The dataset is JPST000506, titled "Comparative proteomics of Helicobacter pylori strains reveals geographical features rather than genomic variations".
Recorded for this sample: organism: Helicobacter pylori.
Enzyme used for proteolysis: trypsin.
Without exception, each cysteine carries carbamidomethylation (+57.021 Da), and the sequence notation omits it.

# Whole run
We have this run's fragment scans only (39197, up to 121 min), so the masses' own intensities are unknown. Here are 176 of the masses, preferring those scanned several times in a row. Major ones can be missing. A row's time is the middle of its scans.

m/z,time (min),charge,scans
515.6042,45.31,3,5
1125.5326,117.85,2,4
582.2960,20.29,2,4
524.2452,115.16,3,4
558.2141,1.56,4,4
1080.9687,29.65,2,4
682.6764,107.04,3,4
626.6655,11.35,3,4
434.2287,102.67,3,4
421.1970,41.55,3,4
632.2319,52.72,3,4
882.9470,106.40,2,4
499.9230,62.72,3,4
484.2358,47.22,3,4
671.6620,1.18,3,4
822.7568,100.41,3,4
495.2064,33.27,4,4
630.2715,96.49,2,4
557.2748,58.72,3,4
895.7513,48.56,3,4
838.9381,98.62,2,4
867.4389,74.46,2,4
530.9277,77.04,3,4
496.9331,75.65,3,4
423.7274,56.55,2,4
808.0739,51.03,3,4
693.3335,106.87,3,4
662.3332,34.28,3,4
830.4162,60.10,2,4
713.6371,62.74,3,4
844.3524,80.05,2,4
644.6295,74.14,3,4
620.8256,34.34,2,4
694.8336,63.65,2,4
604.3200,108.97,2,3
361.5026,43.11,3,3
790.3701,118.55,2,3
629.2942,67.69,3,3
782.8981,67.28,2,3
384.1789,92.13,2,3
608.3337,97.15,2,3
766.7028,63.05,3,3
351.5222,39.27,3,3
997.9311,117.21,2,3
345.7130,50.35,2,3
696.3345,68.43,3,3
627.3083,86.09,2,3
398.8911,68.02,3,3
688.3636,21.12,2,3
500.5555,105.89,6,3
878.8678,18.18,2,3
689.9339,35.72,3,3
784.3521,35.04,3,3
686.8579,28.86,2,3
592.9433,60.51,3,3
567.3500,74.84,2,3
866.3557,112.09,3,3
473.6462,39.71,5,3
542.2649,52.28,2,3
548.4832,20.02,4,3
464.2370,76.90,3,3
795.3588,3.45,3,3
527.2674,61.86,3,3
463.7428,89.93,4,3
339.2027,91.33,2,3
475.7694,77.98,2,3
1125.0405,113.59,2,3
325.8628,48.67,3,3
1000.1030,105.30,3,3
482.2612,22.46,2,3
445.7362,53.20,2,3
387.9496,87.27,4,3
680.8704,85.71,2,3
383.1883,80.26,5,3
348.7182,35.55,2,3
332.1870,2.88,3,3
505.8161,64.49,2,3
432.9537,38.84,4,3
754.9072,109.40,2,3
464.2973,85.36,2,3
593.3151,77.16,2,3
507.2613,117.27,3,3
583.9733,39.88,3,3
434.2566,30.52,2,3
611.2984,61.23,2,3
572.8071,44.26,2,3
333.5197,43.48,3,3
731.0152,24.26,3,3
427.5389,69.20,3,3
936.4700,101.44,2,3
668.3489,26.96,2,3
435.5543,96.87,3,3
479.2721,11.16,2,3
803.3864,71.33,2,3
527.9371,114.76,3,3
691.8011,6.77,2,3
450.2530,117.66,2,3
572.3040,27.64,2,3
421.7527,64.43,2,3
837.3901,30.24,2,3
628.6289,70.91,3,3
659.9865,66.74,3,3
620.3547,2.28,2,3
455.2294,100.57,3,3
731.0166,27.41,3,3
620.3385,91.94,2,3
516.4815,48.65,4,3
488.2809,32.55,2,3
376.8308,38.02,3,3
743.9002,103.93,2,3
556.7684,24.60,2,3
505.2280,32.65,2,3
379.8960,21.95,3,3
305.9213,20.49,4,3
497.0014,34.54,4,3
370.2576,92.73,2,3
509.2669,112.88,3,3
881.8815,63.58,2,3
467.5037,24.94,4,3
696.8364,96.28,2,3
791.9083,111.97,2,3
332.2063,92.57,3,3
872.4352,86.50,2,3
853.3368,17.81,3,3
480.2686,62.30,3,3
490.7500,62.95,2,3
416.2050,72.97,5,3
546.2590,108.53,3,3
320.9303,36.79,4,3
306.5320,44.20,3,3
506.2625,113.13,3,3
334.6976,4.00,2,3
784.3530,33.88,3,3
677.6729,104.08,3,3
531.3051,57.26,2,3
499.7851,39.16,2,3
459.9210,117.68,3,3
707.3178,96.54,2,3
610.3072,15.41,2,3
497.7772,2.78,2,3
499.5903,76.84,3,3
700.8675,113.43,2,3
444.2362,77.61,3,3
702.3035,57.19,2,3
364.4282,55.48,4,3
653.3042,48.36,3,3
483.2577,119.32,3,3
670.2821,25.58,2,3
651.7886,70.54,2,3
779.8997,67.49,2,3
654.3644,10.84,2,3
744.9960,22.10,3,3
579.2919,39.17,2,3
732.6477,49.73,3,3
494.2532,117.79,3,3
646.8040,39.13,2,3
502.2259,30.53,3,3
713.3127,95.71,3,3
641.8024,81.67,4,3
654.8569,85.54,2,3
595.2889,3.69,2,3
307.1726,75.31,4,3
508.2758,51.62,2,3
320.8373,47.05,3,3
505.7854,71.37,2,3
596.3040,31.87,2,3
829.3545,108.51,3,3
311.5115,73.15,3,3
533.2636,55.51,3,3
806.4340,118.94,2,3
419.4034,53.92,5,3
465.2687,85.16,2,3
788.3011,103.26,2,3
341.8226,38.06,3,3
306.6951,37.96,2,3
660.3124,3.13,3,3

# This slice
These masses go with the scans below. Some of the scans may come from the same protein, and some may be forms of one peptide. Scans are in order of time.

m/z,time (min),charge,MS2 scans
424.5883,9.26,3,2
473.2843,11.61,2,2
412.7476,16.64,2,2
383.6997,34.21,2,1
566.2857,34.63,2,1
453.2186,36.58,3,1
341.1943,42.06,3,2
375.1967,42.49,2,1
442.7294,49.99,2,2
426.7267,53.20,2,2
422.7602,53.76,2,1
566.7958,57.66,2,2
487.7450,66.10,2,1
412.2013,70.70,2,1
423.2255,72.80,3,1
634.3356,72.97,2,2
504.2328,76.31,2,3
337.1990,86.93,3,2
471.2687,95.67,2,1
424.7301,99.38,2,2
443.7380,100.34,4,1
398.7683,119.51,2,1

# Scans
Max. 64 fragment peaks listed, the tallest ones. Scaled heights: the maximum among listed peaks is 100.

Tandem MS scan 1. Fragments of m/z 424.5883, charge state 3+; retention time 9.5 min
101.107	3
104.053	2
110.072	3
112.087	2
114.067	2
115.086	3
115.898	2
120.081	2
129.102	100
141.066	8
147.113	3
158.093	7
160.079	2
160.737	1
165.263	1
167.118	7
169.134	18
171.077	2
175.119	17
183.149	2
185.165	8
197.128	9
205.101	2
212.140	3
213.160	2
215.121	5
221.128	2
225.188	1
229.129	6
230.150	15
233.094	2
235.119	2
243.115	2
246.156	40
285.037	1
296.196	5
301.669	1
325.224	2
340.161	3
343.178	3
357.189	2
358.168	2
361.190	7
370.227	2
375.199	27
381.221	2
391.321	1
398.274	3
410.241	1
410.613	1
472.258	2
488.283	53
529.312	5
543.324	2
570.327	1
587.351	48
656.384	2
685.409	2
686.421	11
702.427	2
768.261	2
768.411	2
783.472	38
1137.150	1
Match: KMTKPVVIEAR - 0.99
Protein: SPOR domain-containing protein (F7218_00255, A0A7K1NY59)
Fragment matches: 101.107 (a1), 104.053 (M immonium), 112.087 (R-NH3 immonium), 158.093 (y1-NH3), 169.134 (int. PV-CO), 175.119 (y1), 185.165 (int. VI-CO), 197.128 (int. PV), 205.101 (int. MT-CO), 212.140 (int. TK-H2O), 213.160 (int. VI), 229.129 (y2-NH3), 230.150 (int. TK), 233.094 (int. MT), 243.115 (b2-NH3), 246.156 (y2), 296.196 (int. PVV), 325.224 (int. KPV), 343.178 (b3-H2O), 357.189 (y3-H2O), 358.168 (y3-NH3), 361.190 (b3), 375.199 (y3), 472.258 (b4-NH3), 488.283 (y4), 570.327 (y5-NH3), 587.351 (y5), 685.409 (b6), 686.421 (y6), 783.472 (y7)

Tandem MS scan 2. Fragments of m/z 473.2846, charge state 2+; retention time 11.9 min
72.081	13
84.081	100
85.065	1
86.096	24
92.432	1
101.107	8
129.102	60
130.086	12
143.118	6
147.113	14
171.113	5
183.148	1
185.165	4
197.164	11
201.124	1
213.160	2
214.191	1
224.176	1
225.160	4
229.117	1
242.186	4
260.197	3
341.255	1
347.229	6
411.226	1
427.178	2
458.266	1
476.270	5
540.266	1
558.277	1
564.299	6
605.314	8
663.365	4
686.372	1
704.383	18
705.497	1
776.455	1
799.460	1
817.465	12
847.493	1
Match: KLVEESLK - 0.99
Protein: ATP-dependent protease subunit HslV (hslV, O25253)
Fragment matches: 72.081 (V immonium), 84.081 (K-NH3 immonium), 86.096 (L/I immonium), 101.107 (a1), 129.102 (y1-H2O), 130.086 (y1-NH3), 147.113 (y1), 214.191 (a2), 224.176 (b2-H2O), 225.160 (b2-NH3), 242.186 (b2), 260.197 (y2), 341.255 (b3), 347.229 (y3), 458.266 (y4-H2O), 476.270 (y4), 605.314 (y5), 686.372 (b6), 704.383 (y6), 799.460 (b7), 817.465 (y7)

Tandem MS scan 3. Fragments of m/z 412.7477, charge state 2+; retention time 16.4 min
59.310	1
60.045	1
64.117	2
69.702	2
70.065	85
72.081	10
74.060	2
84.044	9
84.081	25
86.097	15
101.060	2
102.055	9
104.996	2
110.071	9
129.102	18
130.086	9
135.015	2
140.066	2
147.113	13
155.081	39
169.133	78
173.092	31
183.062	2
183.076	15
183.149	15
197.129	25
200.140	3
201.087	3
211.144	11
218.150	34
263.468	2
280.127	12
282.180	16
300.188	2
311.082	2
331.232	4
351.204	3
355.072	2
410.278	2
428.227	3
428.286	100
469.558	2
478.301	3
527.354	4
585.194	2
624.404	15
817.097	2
Match: EAPVPIAK - 0.99
Protein: a variant or close relative of Translation initiation factor IF-2 (infB, P55972)
Fragment matches: 70.065 (P immonium), 72.081 (V immonium), 84.044 (E-H2O immonium), 84.081 (K-NH3 immonium), 86.097 (L/I immonium), 102.055 (a1), 129.102 (y1-H2O), 130.086 (y1-NH3), 147.113 (y1), 169.133 (int. PV-CO), 173.092 (a2), 183.076 (b2-H2O), 183.149 (int. PI-CO), 197.129 (int. PV), 200.140 (y2-H2O), 201.087 (b2), 211.144 (int. PI), 218.150 (y2), 280.127 (b3-H2O), 282.180 (int. PIA), 331.232 (y3), 410.278 (y4-H2O), 428.286 (y4), 478.301 (int. PVPIA), 527.354 (y5), 624.404 (y6)

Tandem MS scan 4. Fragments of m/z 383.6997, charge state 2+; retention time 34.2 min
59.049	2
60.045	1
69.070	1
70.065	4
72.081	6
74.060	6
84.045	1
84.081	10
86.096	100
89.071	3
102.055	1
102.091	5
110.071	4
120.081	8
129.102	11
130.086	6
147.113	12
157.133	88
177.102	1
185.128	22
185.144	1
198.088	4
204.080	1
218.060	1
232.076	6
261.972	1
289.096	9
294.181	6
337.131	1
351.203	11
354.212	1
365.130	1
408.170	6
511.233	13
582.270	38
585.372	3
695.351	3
Match: ALACGFK - 0.99
Protein: Phenylalanine--tRNA ligase beta subunit (pheT, P56145)
Fragment matches: 84.081 (K-NH3 immonium), 86.096 (L/I immonium), 120.081 (F immonium), 129.102 (y1-H2O), 130.086 (y1-NH3), 147.113 (y1), 157.133 (a2), 185.128 (b2), 204.080 (int. AC-CO), 218.060 (int. CG), 232.076 (int. AC), 289.096 (int. ACG), 294.181 (y2), 351.203 (y3), 365.130 (int. CGF), 511.233 (y4), 582.270 (y5), 695.351 (y6)

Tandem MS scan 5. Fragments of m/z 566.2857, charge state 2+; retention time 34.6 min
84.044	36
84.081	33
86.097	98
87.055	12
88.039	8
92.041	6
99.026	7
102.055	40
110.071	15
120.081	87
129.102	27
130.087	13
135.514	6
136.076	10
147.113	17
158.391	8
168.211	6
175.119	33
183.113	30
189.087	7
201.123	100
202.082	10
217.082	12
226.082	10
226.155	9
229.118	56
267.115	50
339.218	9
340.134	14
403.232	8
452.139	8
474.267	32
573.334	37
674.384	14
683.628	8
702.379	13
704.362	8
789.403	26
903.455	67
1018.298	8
Match: VENSEVALDR - 0.99
Protein: a variant or close relative of Flagellar biosynthesis anti-sigma factor FlgM (EGW01_02495, A0A1V3AU39)
Fragment matches: 84.044 (E-H2O immonium), 86.097 (L/I immonium), 87.055 (N immonium), 88.039 (D immonium), 102.055 (E immonium), 175.119 (y1), 189.087 (int. SE-CO), 201.123 (a2), 202.082 (int. NS), 217.082 (int. SE), 229.118 (b2), 403.232 (y3), 474.267 (y4), 573.334 (y5), 702.379 (y6), 789.403 (y7), 903.455 (y8)

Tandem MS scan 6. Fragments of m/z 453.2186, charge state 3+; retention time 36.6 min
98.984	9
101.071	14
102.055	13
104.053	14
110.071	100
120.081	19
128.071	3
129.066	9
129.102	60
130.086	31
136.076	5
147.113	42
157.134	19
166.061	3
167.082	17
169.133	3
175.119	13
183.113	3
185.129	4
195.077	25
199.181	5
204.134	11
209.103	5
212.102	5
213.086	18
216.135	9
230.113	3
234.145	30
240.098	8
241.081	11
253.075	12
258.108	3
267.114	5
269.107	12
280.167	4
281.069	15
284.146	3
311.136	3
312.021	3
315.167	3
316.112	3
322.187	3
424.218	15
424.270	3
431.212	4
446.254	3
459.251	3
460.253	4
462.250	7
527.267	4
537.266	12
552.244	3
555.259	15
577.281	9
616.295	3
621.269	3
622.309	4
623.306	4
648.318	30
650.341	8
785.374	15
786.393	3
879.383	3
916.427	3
Match: QEALMHADEVSK - 0.99
Protein: SPOR domain-containing protein (F7218_00255, A0A7K1NY59)
Fragment matches: 101.071 (a1), 102.055 (E immonium), 104.053 (M immonium), 110.071 (H immonium), 129.102 (y1-H2O), 130.086 (y1-NH3), 147.113 (y1), 157.134 (int. AL-CO), 185.129 (int. AL), 209.103 (int. HA), 216.135 (y2-H2O), 230.113 (a2), 234.145 (y2), 240.098 (b2-H2O), 241.081 (b2-NH3), 258.108 (b2), 269.107 (int. MH), 311.136 (b3-H2O), 316.112 (int. ADE), 424.218 (b4-H2O), 462.250 (y4), 555.259 (b5-H2O), 577.281 (y5), 648.318 (y6), 785.374 (y7), 916.427 (y8)

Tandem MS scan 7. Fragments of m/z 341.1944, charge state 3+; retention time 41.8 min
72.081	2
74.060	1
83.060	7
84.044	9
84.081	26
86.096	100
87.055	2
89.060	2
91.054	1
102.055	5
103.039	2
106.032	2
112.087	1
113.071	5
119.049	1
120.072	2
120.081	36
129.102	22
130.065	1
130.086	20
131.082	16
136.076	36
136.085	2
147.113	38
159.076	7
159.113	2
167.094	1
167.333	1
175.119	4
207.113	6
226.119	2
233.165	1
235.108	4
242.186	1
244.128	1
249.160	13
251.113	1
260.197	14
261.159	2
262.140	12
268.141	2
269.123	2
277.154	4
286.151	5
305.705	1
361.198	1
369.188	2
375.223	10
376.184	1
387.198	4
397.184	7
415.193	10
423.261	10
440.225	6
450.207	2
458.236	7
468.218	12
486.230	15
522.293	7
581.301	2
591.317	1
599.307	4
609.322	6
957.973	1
Match: EREALYLK - 0.99
Protein: ABC transporter substrate-binding protein (F7218_00975, A0A7K1NYG6)
Fragment matches: 74.060 (y1++), 84.044 (E-H2O immonium), 84.081 (K-NH3 immonium), 86.096 (L/I immonium), 102.055 (a1), 112.087 (R-NH3 immonium), 129.102 (y1-H2O), 130.086 (y1-NH3), 136.076 (Y immonium), 147.113 (y1), 235.108 (b4-NH3++), 242.186 (y2-H2O), 249.160 (int. LY-CO), 260.197 (y2), 268.141 (b2-H2O), 269.123 (b2-NH3), 277.154 (int. LY), 286.151 (b2), 387.198 (a3), 397.184 (b3-H2O), 415.193 (b3), 423.261 (y3), 458.236 (a4), 468.218 (b4-H2O), 486.230 (b4), 581.301 (b5-H2O)

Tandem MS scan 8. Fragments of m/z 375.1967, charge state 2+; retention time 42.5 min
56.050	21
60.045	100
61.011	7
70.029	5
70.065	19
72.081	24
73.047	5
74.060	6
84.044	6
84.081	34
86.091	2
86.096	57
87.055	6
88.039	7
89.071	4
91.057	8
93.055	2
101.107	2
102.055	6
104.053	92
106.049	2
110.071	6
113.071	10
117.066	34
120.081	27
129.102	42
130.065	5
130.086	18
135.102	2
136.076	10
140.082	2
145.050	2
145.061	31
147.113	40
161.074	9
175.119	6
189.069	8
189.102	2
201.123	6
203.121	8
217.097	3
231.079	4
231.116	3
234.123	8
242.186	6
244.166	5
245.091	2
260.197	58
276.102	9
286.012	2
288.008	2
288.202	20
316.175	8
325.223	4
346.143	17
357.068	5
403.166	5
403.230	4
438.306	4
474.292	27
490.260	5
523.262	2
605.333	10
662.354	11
Match: SGMVDLK - 0.95
Protein: Translation initiation factor IF-2 (infB, P55972)
Fragment matches: 60.045 (a1), 72.081 (V immonium), 84.081 (K-NH3 immonium), 86.096 (L/I immonium), 88.039 (D immonium), 101.107 (K immonium), 104.053 (M immonium), 117.066 (a2), 129.102 (y1-H2O), 130.086 (y1-NH3), 145.061 (b2), 147.113 (y1), 161.074 (int. GM-CO), 189.069 (int. GM), 203.121 (int. MV-CO), 231.116 (int. MV), 242.186 (y2-H2O), 260.197 (y2), 276.102 (b3), 346.143 (int. MVD), 403.166 (int. GMVD), 474.292 (y4), 605.333 (y5), 662.354 (y6)

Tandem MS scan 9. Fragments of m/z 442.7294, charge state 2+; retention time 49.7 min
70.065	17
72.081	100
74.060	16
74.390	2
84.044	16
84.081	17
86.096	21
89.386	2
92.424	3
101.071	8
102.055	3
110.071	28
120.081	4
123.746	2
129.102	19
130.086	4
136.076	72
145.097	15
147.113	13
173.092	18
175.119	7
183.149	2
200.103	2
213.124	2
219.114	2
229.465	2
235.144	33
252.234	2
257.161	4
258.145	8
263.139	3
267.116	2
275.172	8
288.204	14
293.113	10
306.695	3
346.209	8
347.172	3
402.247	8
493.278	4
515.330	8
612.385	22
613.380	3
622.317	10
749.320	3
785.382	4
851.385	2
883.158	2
Match: VYEFAQK - 0.99
Protein: Translation initiation factor IF-2 (infB, P55972)
Fragment matches: 72.081 (V immonium), 84.044 (E-H2O immonium), 84.081 (K-NH3 immonium), 101.071 (Q immonium), 102.055 (E immonium), 120.081 (F immonium), 129.102 (y1-H2O), 130.086 (y1-NH3), 136.076 (Y immonium), 147.113 (y1), 200.103 (int. AQ), 219.114 (int. FA), 235.144 (a2), 257.161 (y2-H2O), 258.145 (y2-NH3), 263.139 (b2), 275.172 (y2), 293.113 (int. YE), 346.209 (y3), 347.172 (int. FAQ), 493.278 (y4), 622.317 (y5), 785.382 (y6)

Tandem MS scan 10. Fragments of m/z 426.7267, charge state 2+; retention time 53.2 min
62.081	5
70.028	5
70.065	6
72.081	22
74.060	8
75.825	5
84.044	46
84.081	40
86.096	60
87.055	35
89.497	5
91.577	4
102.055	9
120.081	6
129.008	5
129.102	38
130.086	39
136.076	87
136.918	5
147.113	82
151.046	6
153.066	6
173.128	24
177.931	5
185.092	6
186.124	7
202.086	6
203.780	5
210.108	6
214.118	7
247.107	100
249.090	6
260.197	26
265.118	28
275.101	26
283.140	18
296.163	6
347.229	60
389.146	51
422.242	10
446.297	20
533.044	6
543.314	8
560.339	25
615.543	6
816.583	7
Match: EYNVSIK - 0.95
Protein: Translation initiation factor IF-2 (infB, P55972)
Fragment matches: 72.081 (V immonium), 84.044 (E-H2O immonium), 84.081 (K-NH3 immonium), 86.096 (L/I immonium), 87.055 (N immonium), 102.055 (a1), 129.102 (y1-H2O), 130.086 (y1-NH3), 136.076 (Y immonium), 147.113 (y1), 186.124 (int. NV-CO), 214.118 (int. NV), 260.197 (y2), 265.118 (a2), 275.101 (b2-H2O), 347.229 (y3), 389.146 (b3-H2O), 446.297 (y4), 543.314 (y5-NH3), 560.339 (y5)

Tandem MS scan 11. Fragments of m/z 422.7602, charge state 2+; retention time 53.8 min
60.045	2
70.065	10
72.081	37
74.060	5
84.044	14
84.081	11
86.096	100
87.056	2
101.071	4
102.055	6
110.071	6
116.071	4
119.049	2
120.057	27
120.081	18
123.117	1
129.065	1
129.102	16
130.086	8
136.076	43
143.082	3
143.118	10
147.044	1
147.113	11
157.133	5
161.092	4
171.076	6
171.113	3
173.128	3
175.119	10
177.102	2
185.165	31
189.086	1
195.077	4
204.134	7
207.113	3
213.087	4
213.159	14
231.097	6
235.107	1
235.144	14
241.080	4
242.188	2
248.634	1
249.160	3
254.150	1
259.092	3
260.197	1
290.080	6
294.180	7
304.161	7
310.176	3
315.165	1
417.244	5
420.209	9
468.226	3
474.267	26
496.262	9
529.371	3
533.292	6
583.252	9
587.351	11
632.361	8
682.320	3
Match: VLVISEGK - 0.99
Protein: ABC transporter ATP-binding protein (HK440_02120, A0AAE7ANM6)
Fragment matches: 60.045 (S immonium), 72.081 (V immonium), 84.044 (E-H2O immonium), 84.081 (K-NH3 immonium), 86.096 (L/I immonium), 102.055 (E immonium), 129.102 (y1-H2O), 130.086 (y1-NH3), 147.113 (y1), 185.165 (a2), 204.134 (y2), 213.159 (b2), 315.165 (y3-H2O), 420.209 (y4), 533.292 (y5), 632.361 (y6)

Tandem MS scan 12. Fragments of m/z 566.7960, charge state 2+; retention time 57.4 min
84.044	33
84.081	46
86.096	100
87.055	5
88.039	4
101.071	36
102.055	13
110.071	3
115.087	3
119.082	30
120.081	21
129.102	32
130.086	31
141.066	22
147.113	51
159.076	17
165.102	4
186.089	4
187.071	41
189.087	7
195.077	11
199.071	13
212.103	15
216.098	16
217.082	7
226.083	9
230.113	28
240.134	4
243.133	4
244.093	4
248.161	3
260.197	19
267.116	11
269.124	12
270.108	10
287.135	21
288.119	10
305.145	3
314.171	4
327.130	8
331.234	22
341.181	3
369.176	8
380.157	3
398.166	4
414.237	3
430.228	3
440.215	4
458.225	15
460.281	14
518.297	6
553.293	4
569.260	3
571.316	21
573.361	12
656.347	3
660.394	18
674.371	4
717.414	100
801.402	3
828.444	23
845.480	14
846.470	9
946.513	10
Match: ADTQGSLEAIK - 0.99
Protein: Translation initiation factor IF-2 (infB, P55972)
Fragment matches: 84.044 (E-H2O immonium), 84.081 (K-NH3 immonium), 86.096 (L/I immonium), 88.039 (D immonium), 101.071 (Q immonium), 102.055 (E immonium), 129.102 (y1-H2O), 130.086 (y1-NH3), 147.113 (y1), 159.076 (a2), 186.089 (int. QG), 187.071 (b2), 189.087 (int. DT-CO), 199.071 (int. DT-H2O), 212.103 (int. TQ-H2O), 217.082 (int. DT), 230.113 (int. TQ), 243.133 (int. LE), 260.197 (y2), 269.124 (int. TQG-H2O), 270.108 (b3-H2O), 287.135 (int. TQG), 288.119 (b3), 314.171 (int. LEA), 331.234 (y3), 398.166 (b4-H2O), 414.237 (y8-H2O++), 460.281 (y4), 573.361 (y5), 660.394 (y6), 717.414 (y7), 828.444 (y8-NH3), 845.480 (y8), 946.513 (y9)

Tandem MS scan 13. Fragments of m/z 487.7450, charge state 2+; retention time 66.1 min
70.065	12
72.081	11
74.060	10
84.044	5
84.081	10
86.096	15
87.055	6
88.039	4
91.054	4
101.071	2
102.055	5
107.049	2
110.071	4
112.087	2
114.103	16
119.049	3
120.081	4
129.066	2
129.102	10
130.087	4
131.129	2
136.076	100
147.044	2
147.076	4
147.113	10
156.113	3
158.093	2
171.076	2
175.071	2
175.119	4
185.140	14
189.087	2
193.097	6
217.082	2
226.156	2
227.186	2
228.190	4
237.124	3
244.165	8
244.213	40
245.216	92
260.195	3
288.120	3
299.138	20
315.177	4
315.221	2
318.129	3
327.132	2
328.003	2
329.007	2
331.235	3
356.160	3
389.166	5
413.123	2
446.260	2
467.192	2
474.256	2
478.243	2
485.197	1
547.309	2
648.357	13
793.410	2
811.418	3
Match: YYTTDALK - 0.99
Protein: Outer membrane protein (F7218_01095, A0A7K1NYL6)
Fragment matches: 74.060 (T immonium), 84.081 (K-NH3 immonium), 86.096 (L/I immonium), 88.039 (D immonium), 129.102 (y1-H2O), 130.087 (y1-NH3), 136.076 (Y immonium), 147.113 (y1), 260.195 (y2), 288.120 (int. TDA), 299.138 (a2), 318.129 (int. TTD), 327.132 (b2), 331.235 (y3), 389.166 (int. TTDA), 446.260 (y4), 547.309 (y5), 648.357 (y6), 793.410 (y7-H2O), 811.418 (y7)

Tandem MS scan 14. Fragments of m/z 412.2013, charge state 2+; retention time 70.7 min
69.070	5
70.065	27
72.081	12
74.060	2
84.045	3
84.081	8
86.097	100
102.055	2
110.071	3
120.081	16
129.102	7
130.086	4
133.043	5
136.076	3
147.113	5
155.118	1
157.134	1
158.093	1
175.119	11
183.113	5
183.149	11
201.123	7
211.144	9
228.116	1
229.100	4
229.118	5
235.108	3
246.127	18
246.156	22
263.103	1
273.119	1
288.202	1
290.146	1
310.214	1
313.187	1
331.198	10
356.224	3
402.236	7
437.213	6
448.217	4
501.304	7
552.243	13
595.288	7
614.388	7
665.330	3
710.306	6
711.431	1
Match: IDFSDAR - 0.98
Protein: Translation initiation factor IF-2 (infB, P55972)
Fragment matches: 86.097 (L/I immonium), 120.081 (F immonium), 158.093 (y1-NH3), 175.119 (y1), 201.123 (a2), 229.118 (b2), 235.108 (int. FS), 246.156 (y2), 263.103 (int. DF), 448.217 (y4), 595.288 (y5), 710.306 (y6)
Looks chimeric with: LPLVAPSK [z=2] - 147.113 (y1), 211.144 (b2), 331.198 (y3), 402.236 (y4), 501.304 (y5), 614.388 (y6)

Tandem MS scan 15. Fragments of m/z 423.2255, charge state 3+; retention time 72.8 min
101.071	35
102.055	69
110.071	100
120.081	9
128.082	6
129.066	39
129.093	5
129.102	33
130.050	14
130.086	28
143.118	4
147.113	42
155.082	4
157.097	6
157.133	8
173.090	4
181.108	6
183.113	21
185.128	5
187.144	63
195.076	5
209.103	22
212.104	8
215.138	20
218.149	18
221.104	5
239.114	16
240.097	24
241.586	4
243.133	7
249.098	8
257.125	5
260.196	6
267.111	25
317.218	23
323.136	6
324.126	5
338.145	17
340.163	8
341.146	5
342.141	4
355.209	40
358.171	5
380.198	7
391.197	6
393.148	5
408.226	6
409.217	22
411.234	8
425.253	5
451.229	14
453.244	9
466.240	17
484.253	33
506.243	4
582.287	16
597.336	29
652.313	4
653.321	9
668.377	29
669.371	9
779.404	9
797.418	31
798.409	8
Match: QQTIEALEHAK - 0.99
Protein: Translation initiation factor IF-2 (infB, P55972)
Fragment matches: 101.071 (a1), 102.055 (E immonium), 110.071 (H immonium), 129.102 (y1-H2O), 130.086 (y1-NH3), 147.113 (y1), 157.133 (int. AL-CO), 181.108 (int. HA-CO), 185.128 (int. AL), 187.144 (int. TI-CO), 209.103 (int. HA), 215.138 (int. TI), 218.149 (y2), 239.114 (b2-H2O), 240.097 (b2-NH3), 243.133 (int. IE), 249.098 (int. EH-H2O), 257.125 (b2), 267.111 (int. EH), 338.145 (int. EHA), 340.163 (b3-H2O), 341.146 (b3-NH3), 355.209 (y3), 358.171 (b3), 451.229 (int. ALEH), 453.244 (b4-H2O), 466.240 (y4-H2O), 484.253 (y4), 582.287 (b5-H2O), 597.336 (y5), 653.321 (b6-H2O), 668.377 (y6), 779.404 (y7-H2O), 797.418 (y7)

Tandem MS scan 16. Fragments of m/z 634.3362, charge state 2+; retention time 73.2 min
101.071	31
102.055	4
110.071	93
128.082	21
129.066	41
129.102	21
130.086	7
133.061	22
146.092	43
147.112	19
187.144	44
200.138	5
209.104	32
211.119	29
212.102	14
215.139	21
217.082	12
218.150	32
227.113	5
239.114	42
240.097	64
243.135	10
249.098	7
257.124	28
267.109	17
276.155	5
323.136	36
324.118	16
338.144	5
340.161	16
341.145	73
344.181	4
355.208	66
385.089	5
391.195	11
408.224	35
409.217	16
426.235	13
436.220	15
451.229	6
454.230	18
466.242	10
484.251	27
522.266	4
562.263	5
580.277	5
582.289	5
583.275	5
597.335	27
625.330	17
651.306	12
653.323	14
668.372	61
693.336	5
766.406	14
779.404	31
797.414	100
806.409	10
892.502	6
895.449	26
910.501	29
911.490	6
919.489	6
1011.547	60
The same neutral mass as scan 15, in a different charge state and at about the same time. The peaks in common include scan 15's b2, y1, y2, y3, y4, y5, y6 and y7.
Match: QQTIEALEHAK - 0.99
Protein: Translation initiation factor IF-2 (infB, P55972)
Fragment matches: 101.071 (a1), 102.055 (E immonium), 110.071 (H immonium), 129.102 (y1-H2O), 130.086 (y1-NH3), 147.112 (y1), 187.144 (int. TI-CO), 200.138 (y2-H2O), 209.104 (int. HA), 215.139 (int. TI), 218.150 (y2), 239.114 (b2-H2O), 240.097 (b2-NH3), 243.135 (int. IE), 249.098 (int. EH-H2O), 257.124 (b2), 267.109 (int. EH), 338.144 (int. EHA), 340.161 (b3-H2O), 341.145 (b3-NH3), 344.181 (int. TIE), 355.208 (y3), 451.229 (int. ALEH), 454.230 (b4-NH3), 466.242 (y4-H2O), 484.251 (y4), 582.289 (b5-H2O), 583.275 (b5-NH3), 597.335 (y5), 625.330 (prec-H2O++), 653.323 (b6-H2O), 668.372 (y6), 766.406 (b7-H2O), 779.404 (y7-H2O), 797.414 (y7), 895.449 (b8-H2O), 910.501 (y8), 1011.547 (y9)

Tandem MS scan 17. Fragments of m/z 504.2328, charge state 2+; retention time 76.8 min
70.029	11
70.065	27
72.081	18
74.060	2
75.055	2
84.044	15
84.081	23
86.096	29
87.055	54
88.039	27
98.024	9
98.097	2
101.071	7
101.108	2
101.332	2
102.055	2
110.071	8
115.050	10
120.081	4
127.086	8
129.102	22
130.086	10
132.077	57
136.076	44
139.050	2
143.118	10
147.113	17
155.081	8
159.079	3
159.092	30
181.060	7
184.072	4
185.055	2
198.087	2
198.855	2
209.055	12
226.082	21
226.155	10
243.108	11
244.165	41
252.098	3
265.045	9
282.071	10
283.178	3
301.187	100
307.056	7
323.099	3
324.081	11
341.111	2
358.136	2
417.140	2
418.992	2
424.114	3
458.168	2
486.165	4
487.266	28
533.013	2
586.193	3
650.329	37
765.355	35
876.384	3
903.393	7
Match: NQDYWGPK - 0.99
Protein: ABC transporter substrate-binding protein (F7218_00975, A0A7K1NYG6)
Fragment matches: 70.065 (P immonium), 84.044 (Q-NH3 immonium), 84.081 (K-NH3 immonium), 87.055 (a1), 88.039 (D immonium), 101.071 (Q immonium), 101.108 (K immonium), 127.086 (int. GP-CO), 129.102 (y1-H2O), 130.086 (y1-NH3), 136.076 (Y immonium), 147.113 (y1), 155.081 (int. GP), 159.092 (W immonium), 226.082 (b2-NH3), 226.155 (y2-H2O), 243.108 (b2), 244.165 (y2), 283.178 (y3-H2O), 301.187 (y3), 341.111 (b3-NH3), 358.136 (b3), 487.266 (y4), 650.329 (y5), 765.355 (y6), 876.384 (y7-NH3)

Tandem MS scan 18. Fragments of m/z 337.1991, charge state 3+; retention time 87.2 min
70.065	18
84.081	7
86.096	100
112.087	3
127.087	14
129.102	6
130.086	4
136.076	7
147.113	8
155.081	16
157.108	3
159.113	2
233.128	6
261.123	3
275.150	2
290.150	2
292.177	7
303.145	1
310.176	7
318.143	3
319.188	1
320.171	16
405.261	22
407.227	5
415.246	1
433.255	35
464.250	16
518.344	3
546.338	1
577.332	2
Match: RYLIGPYK - 0.99
Protein: SPOR domain-containing protein (F7218_00255, A0A7K1NY59)
Fragment matches: 70.065 (P immonium), 84.081 (K-NH3 immonium), 86.096 (L/I immonium), 112.087 (R-NH3 immonium), 127.087 (int. GP-CO), 129.102 (y1-H2O), 130.086 (y1-NH3), 136.076 (Y immonium), 147.113 (y1), 155.081 (int. GP), 233.128 (int. PY-CO), 261.123 (int. PY), 292.177 (a2), 303.145 (b2-NH3), 310.176 (y2), 318.143 (int. GPY), 320.171 (b2), 405.261 (a3), 407.227 (y3), 415.246 (b3-H2O), 433.255 (b3), 464.250 (y4), 518.344 (a4), 546.338 (b4), 577.332 (y5)

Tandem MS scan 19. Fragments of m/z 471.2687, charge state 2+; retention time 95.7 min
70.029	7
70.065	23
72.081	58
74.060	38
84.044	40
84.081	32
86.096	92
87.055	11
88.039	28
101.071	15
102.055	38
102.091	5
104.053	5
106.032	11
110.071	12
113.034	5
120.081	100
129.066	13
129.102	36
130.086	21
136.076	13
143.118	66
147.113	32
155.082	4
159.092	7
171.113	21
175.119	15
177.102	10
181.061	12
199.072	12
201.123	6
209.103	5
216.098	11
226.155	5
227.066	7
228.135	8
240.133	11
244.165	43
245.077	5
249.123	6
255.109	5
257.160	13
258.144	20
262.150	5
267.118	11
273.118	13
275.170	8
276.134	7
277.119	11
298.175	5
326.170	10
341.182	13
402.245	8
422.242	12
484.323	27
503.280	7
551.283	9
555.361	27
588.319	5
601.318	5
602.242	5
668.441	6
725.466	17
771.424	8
Match: AVGIEIDPK - 0.98
Protein: site-specific DNA-methyltransferase (adenine-specific) (HG562_04585, A0AAE7TRB7)
Fragment matches: 70.065 (P immonium), 72.081 (V immonium), 84.044 (E-H2O immonium), 84.081 (K-NH3 immonium), 86.096 (L/I immonium), 88.039 (D immonium), 102.055 (E immonium), 129.102 (y1-H2O), 130.086 (y1-NH3), 143.118 (a2), 147.113 (y1), 171.113 (b2), 226.155 (y2-H2O), 228.135 (b3), 244.165 (y2), 326.170 (int. IDP), 341.182 (y3-H2O), 601.318 (y5), 771.424 (y7)
Looks chimeric with: TNGLAPLVR [z=2] - 175.119 (y1), 216.098 (b2), 273.118 (b3), 484.323 (y4), 555.361 (y5), 668.441 (y6), 725.466 (y7)

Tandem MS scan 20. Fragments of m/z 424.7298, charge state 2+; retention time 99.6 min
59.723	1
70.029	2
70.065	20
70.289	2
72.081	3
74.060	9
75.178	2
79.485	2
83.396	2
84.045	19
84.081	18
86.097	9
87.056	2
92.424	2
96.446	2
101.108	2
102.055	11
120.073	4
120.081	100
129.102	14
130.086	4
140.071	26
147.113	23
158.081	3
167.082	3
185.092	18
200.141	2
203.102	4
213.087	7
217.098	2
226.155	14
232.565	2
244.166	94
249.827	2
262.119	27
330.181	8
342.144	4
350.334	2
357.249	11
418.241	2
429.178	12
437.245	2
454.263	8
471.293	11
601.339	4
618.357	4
Match: ETFNIPK - 0.98
Protein: Translation initiation factor IF-2 (infB, P55972)
Fragment matches: 70.065 (P immonium), 74.060 (T immonium), 84.045 (E-H2O immonium), 84.081 (K-NH3 immonium), 86.097 (L/I immonium), 87.056 (N immonium), 101.108 (K immonium), 102.055 (a1), 120.081 (F immonium), 129.102 (y1-H2O), 130.086 (y1-NH3), 147.113 (y1), 203.102 (a2), 213.087 (b2-H2O), 226.155 (y2-H2O), 244.166 (y2), 262.119 (int. FN), 357.249 (y3), 454.263 (y4-NH3), 471.293 (y4), 601.339 (y5-NH3), 618.357 (y5)

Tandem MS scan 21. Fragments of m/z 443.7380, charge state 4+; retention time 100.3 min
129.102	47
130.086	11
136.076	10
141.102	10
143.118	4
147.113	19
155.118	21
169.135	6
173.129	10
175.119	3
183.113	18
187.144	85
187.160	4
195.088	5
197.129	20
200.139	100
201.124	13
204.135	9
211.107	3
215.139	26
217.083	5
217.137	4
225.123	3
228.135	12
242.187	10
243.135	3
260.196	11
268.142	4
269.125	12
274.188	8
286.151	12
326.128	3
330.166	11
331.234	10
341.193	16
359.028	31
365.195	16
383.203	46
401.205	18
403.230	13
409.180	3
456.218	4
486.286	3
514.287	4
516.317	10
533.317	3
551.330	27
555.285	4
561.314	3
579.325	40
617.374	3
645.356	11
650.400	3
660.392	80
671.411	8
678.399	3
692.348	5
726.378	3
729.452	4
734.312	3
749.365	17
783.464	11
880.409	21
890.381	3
Match: ERPPVVTIMGHVDHGK - 0.99
Protein: Translation initiation factor IF-2 (infB, P55972)
Fragment matches: 129.102 (y1-H2O), 130.086 (y1-NH3), 147.113 (y1), 204.135 (y2), 268.142 (b2-H2O), 269.125 (b2-NH3), 286.151 (b2), 326.128 (int. MGH), 341.193 (y3), 365.195 (b3-H2O), 383.203 (b3), 456.218 (y4), 551.330 (a5), 555.285 (y5), 561.314 (b5-H2O), 579.325 (b5), 650.400 (a6), 678.399 (b6), 692.348 (y6), 749.365 (y7), 880.409 (y8)

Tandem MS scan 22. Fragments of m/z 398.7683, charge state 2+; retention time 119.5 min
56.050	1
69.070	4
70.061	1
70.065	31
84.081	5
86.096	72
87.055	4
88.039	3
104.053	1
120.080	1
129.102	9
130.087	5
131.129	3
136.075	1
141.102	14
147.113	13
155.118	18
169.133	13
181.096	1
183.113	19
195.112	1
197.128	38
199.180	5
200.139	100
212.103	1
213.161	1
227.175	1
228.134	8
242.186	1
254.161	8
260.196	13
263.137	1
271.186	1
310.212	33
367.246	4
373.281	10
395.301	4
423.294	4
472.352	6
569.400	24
Match: NIPVIIK - 0.85
Protein: a variant or close relative of Translation initiation factor IF-2 (infB, P55972)
Fragment matches: 70.065 (P immonium), 84.081 (K-NH3 immonium), 86.096 (L/I immonium), 87.055 (a1), 129.102 (y1-H2O), 130.087 (y1-NH3), 147.113 (y1), 169.133 (int. PV-CO), 197.128 (int. PV), 199.180 (int. II-CO), 200.139 (a2), 213.161 (int. VI), 227.175 (int. II), 228.134 (b2), 242.186 (y2-H2O), 260.196 (y2), 310.212 (int. IPV), 373.281 (y3), 423.294 (int. IPVI), 472.352 (y4), 569.400 (y5)

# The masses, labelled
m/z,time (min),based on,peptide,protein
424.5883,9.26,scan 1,KMTKPVVIEAR,SPOR domain-containing protein (A0A7K1NY59)
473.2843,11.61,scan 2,KLVEESLK,hslV
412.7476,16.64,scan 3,EAPVPIAK,a variant or close relative of infB
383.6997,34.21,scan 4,ALACGFK,pheT
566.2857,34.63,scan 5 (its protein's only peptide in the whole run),VENSEVALDR,a variant or close relative of Flagellar biosynthesis anti-sigma factor FlgM (A0A1V3AU39) (rests on one peptide)
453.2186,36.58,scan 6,QEALMHADEVSK,SPOR domain-containing protein (A0A7K1NY59)
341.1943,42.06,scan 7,EREALYLK,ABC transporter substrate-binding protein (A0A7K1NYG6)
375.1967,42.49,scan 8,SGMVDLK,infB
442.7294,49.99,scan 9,VYEFAQK,infB
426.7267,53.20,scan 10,EYNVSIK,infB
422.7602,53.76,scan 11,VLVISEGK,ABC transporter ATP-binding protein (A0AAE7ANM6)
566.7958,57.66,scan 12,ADTQGSLEAIK,infB
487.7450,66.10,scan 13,YYTTDALK,Outer membrane protein (A0A7K1NYL6)
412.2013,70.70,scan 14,IDFSDAR,infB
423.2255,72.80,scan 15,QQTIEALEHAK,infB
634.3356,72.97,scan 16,QQTIEALEHAK,infB
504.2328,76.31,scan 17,NQDYWGPK,ABC transporter substrate-binding protein (A0A7K1NYG6)
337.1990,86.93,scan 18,RYLIGPYK,SPOR domain-containing protein (A0A7K1NY59)
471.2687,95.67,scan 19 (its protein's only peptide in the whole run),AVGIEIDPK,site-specific DNA-methyltransferase (adenine-specific) (A0AAE7TRB7) (rests on one peptide)
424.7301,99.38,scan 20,ETFNIPK,infB
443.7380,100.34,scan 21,ERPPVVTIMGHVDHGK,infB
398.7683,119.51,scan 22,NIPVIIK,a variant or close relative of infB

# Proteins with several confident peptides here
- Scans 1, 6 and 18: 3 peptides of SPOR domain-containing protein (F7218_00255, A0A7K1NY59). These scans cover residues 237-244 and 247-269 of its 269 residues.
- Scans 3, 8, 9, 10, 12, 14, 15, 16, 20, 21 and 22: 10 peptides of Translation initiation factor IF-2 (infB, P55972) or of its close relatives.
- Scans 7 and 17: 2 peptides of ABC transporter substrate-binding protein (F7218_00975, A0A7K1NYG6). These scans cover residues 246-253 and 495-502 of its 549 residues.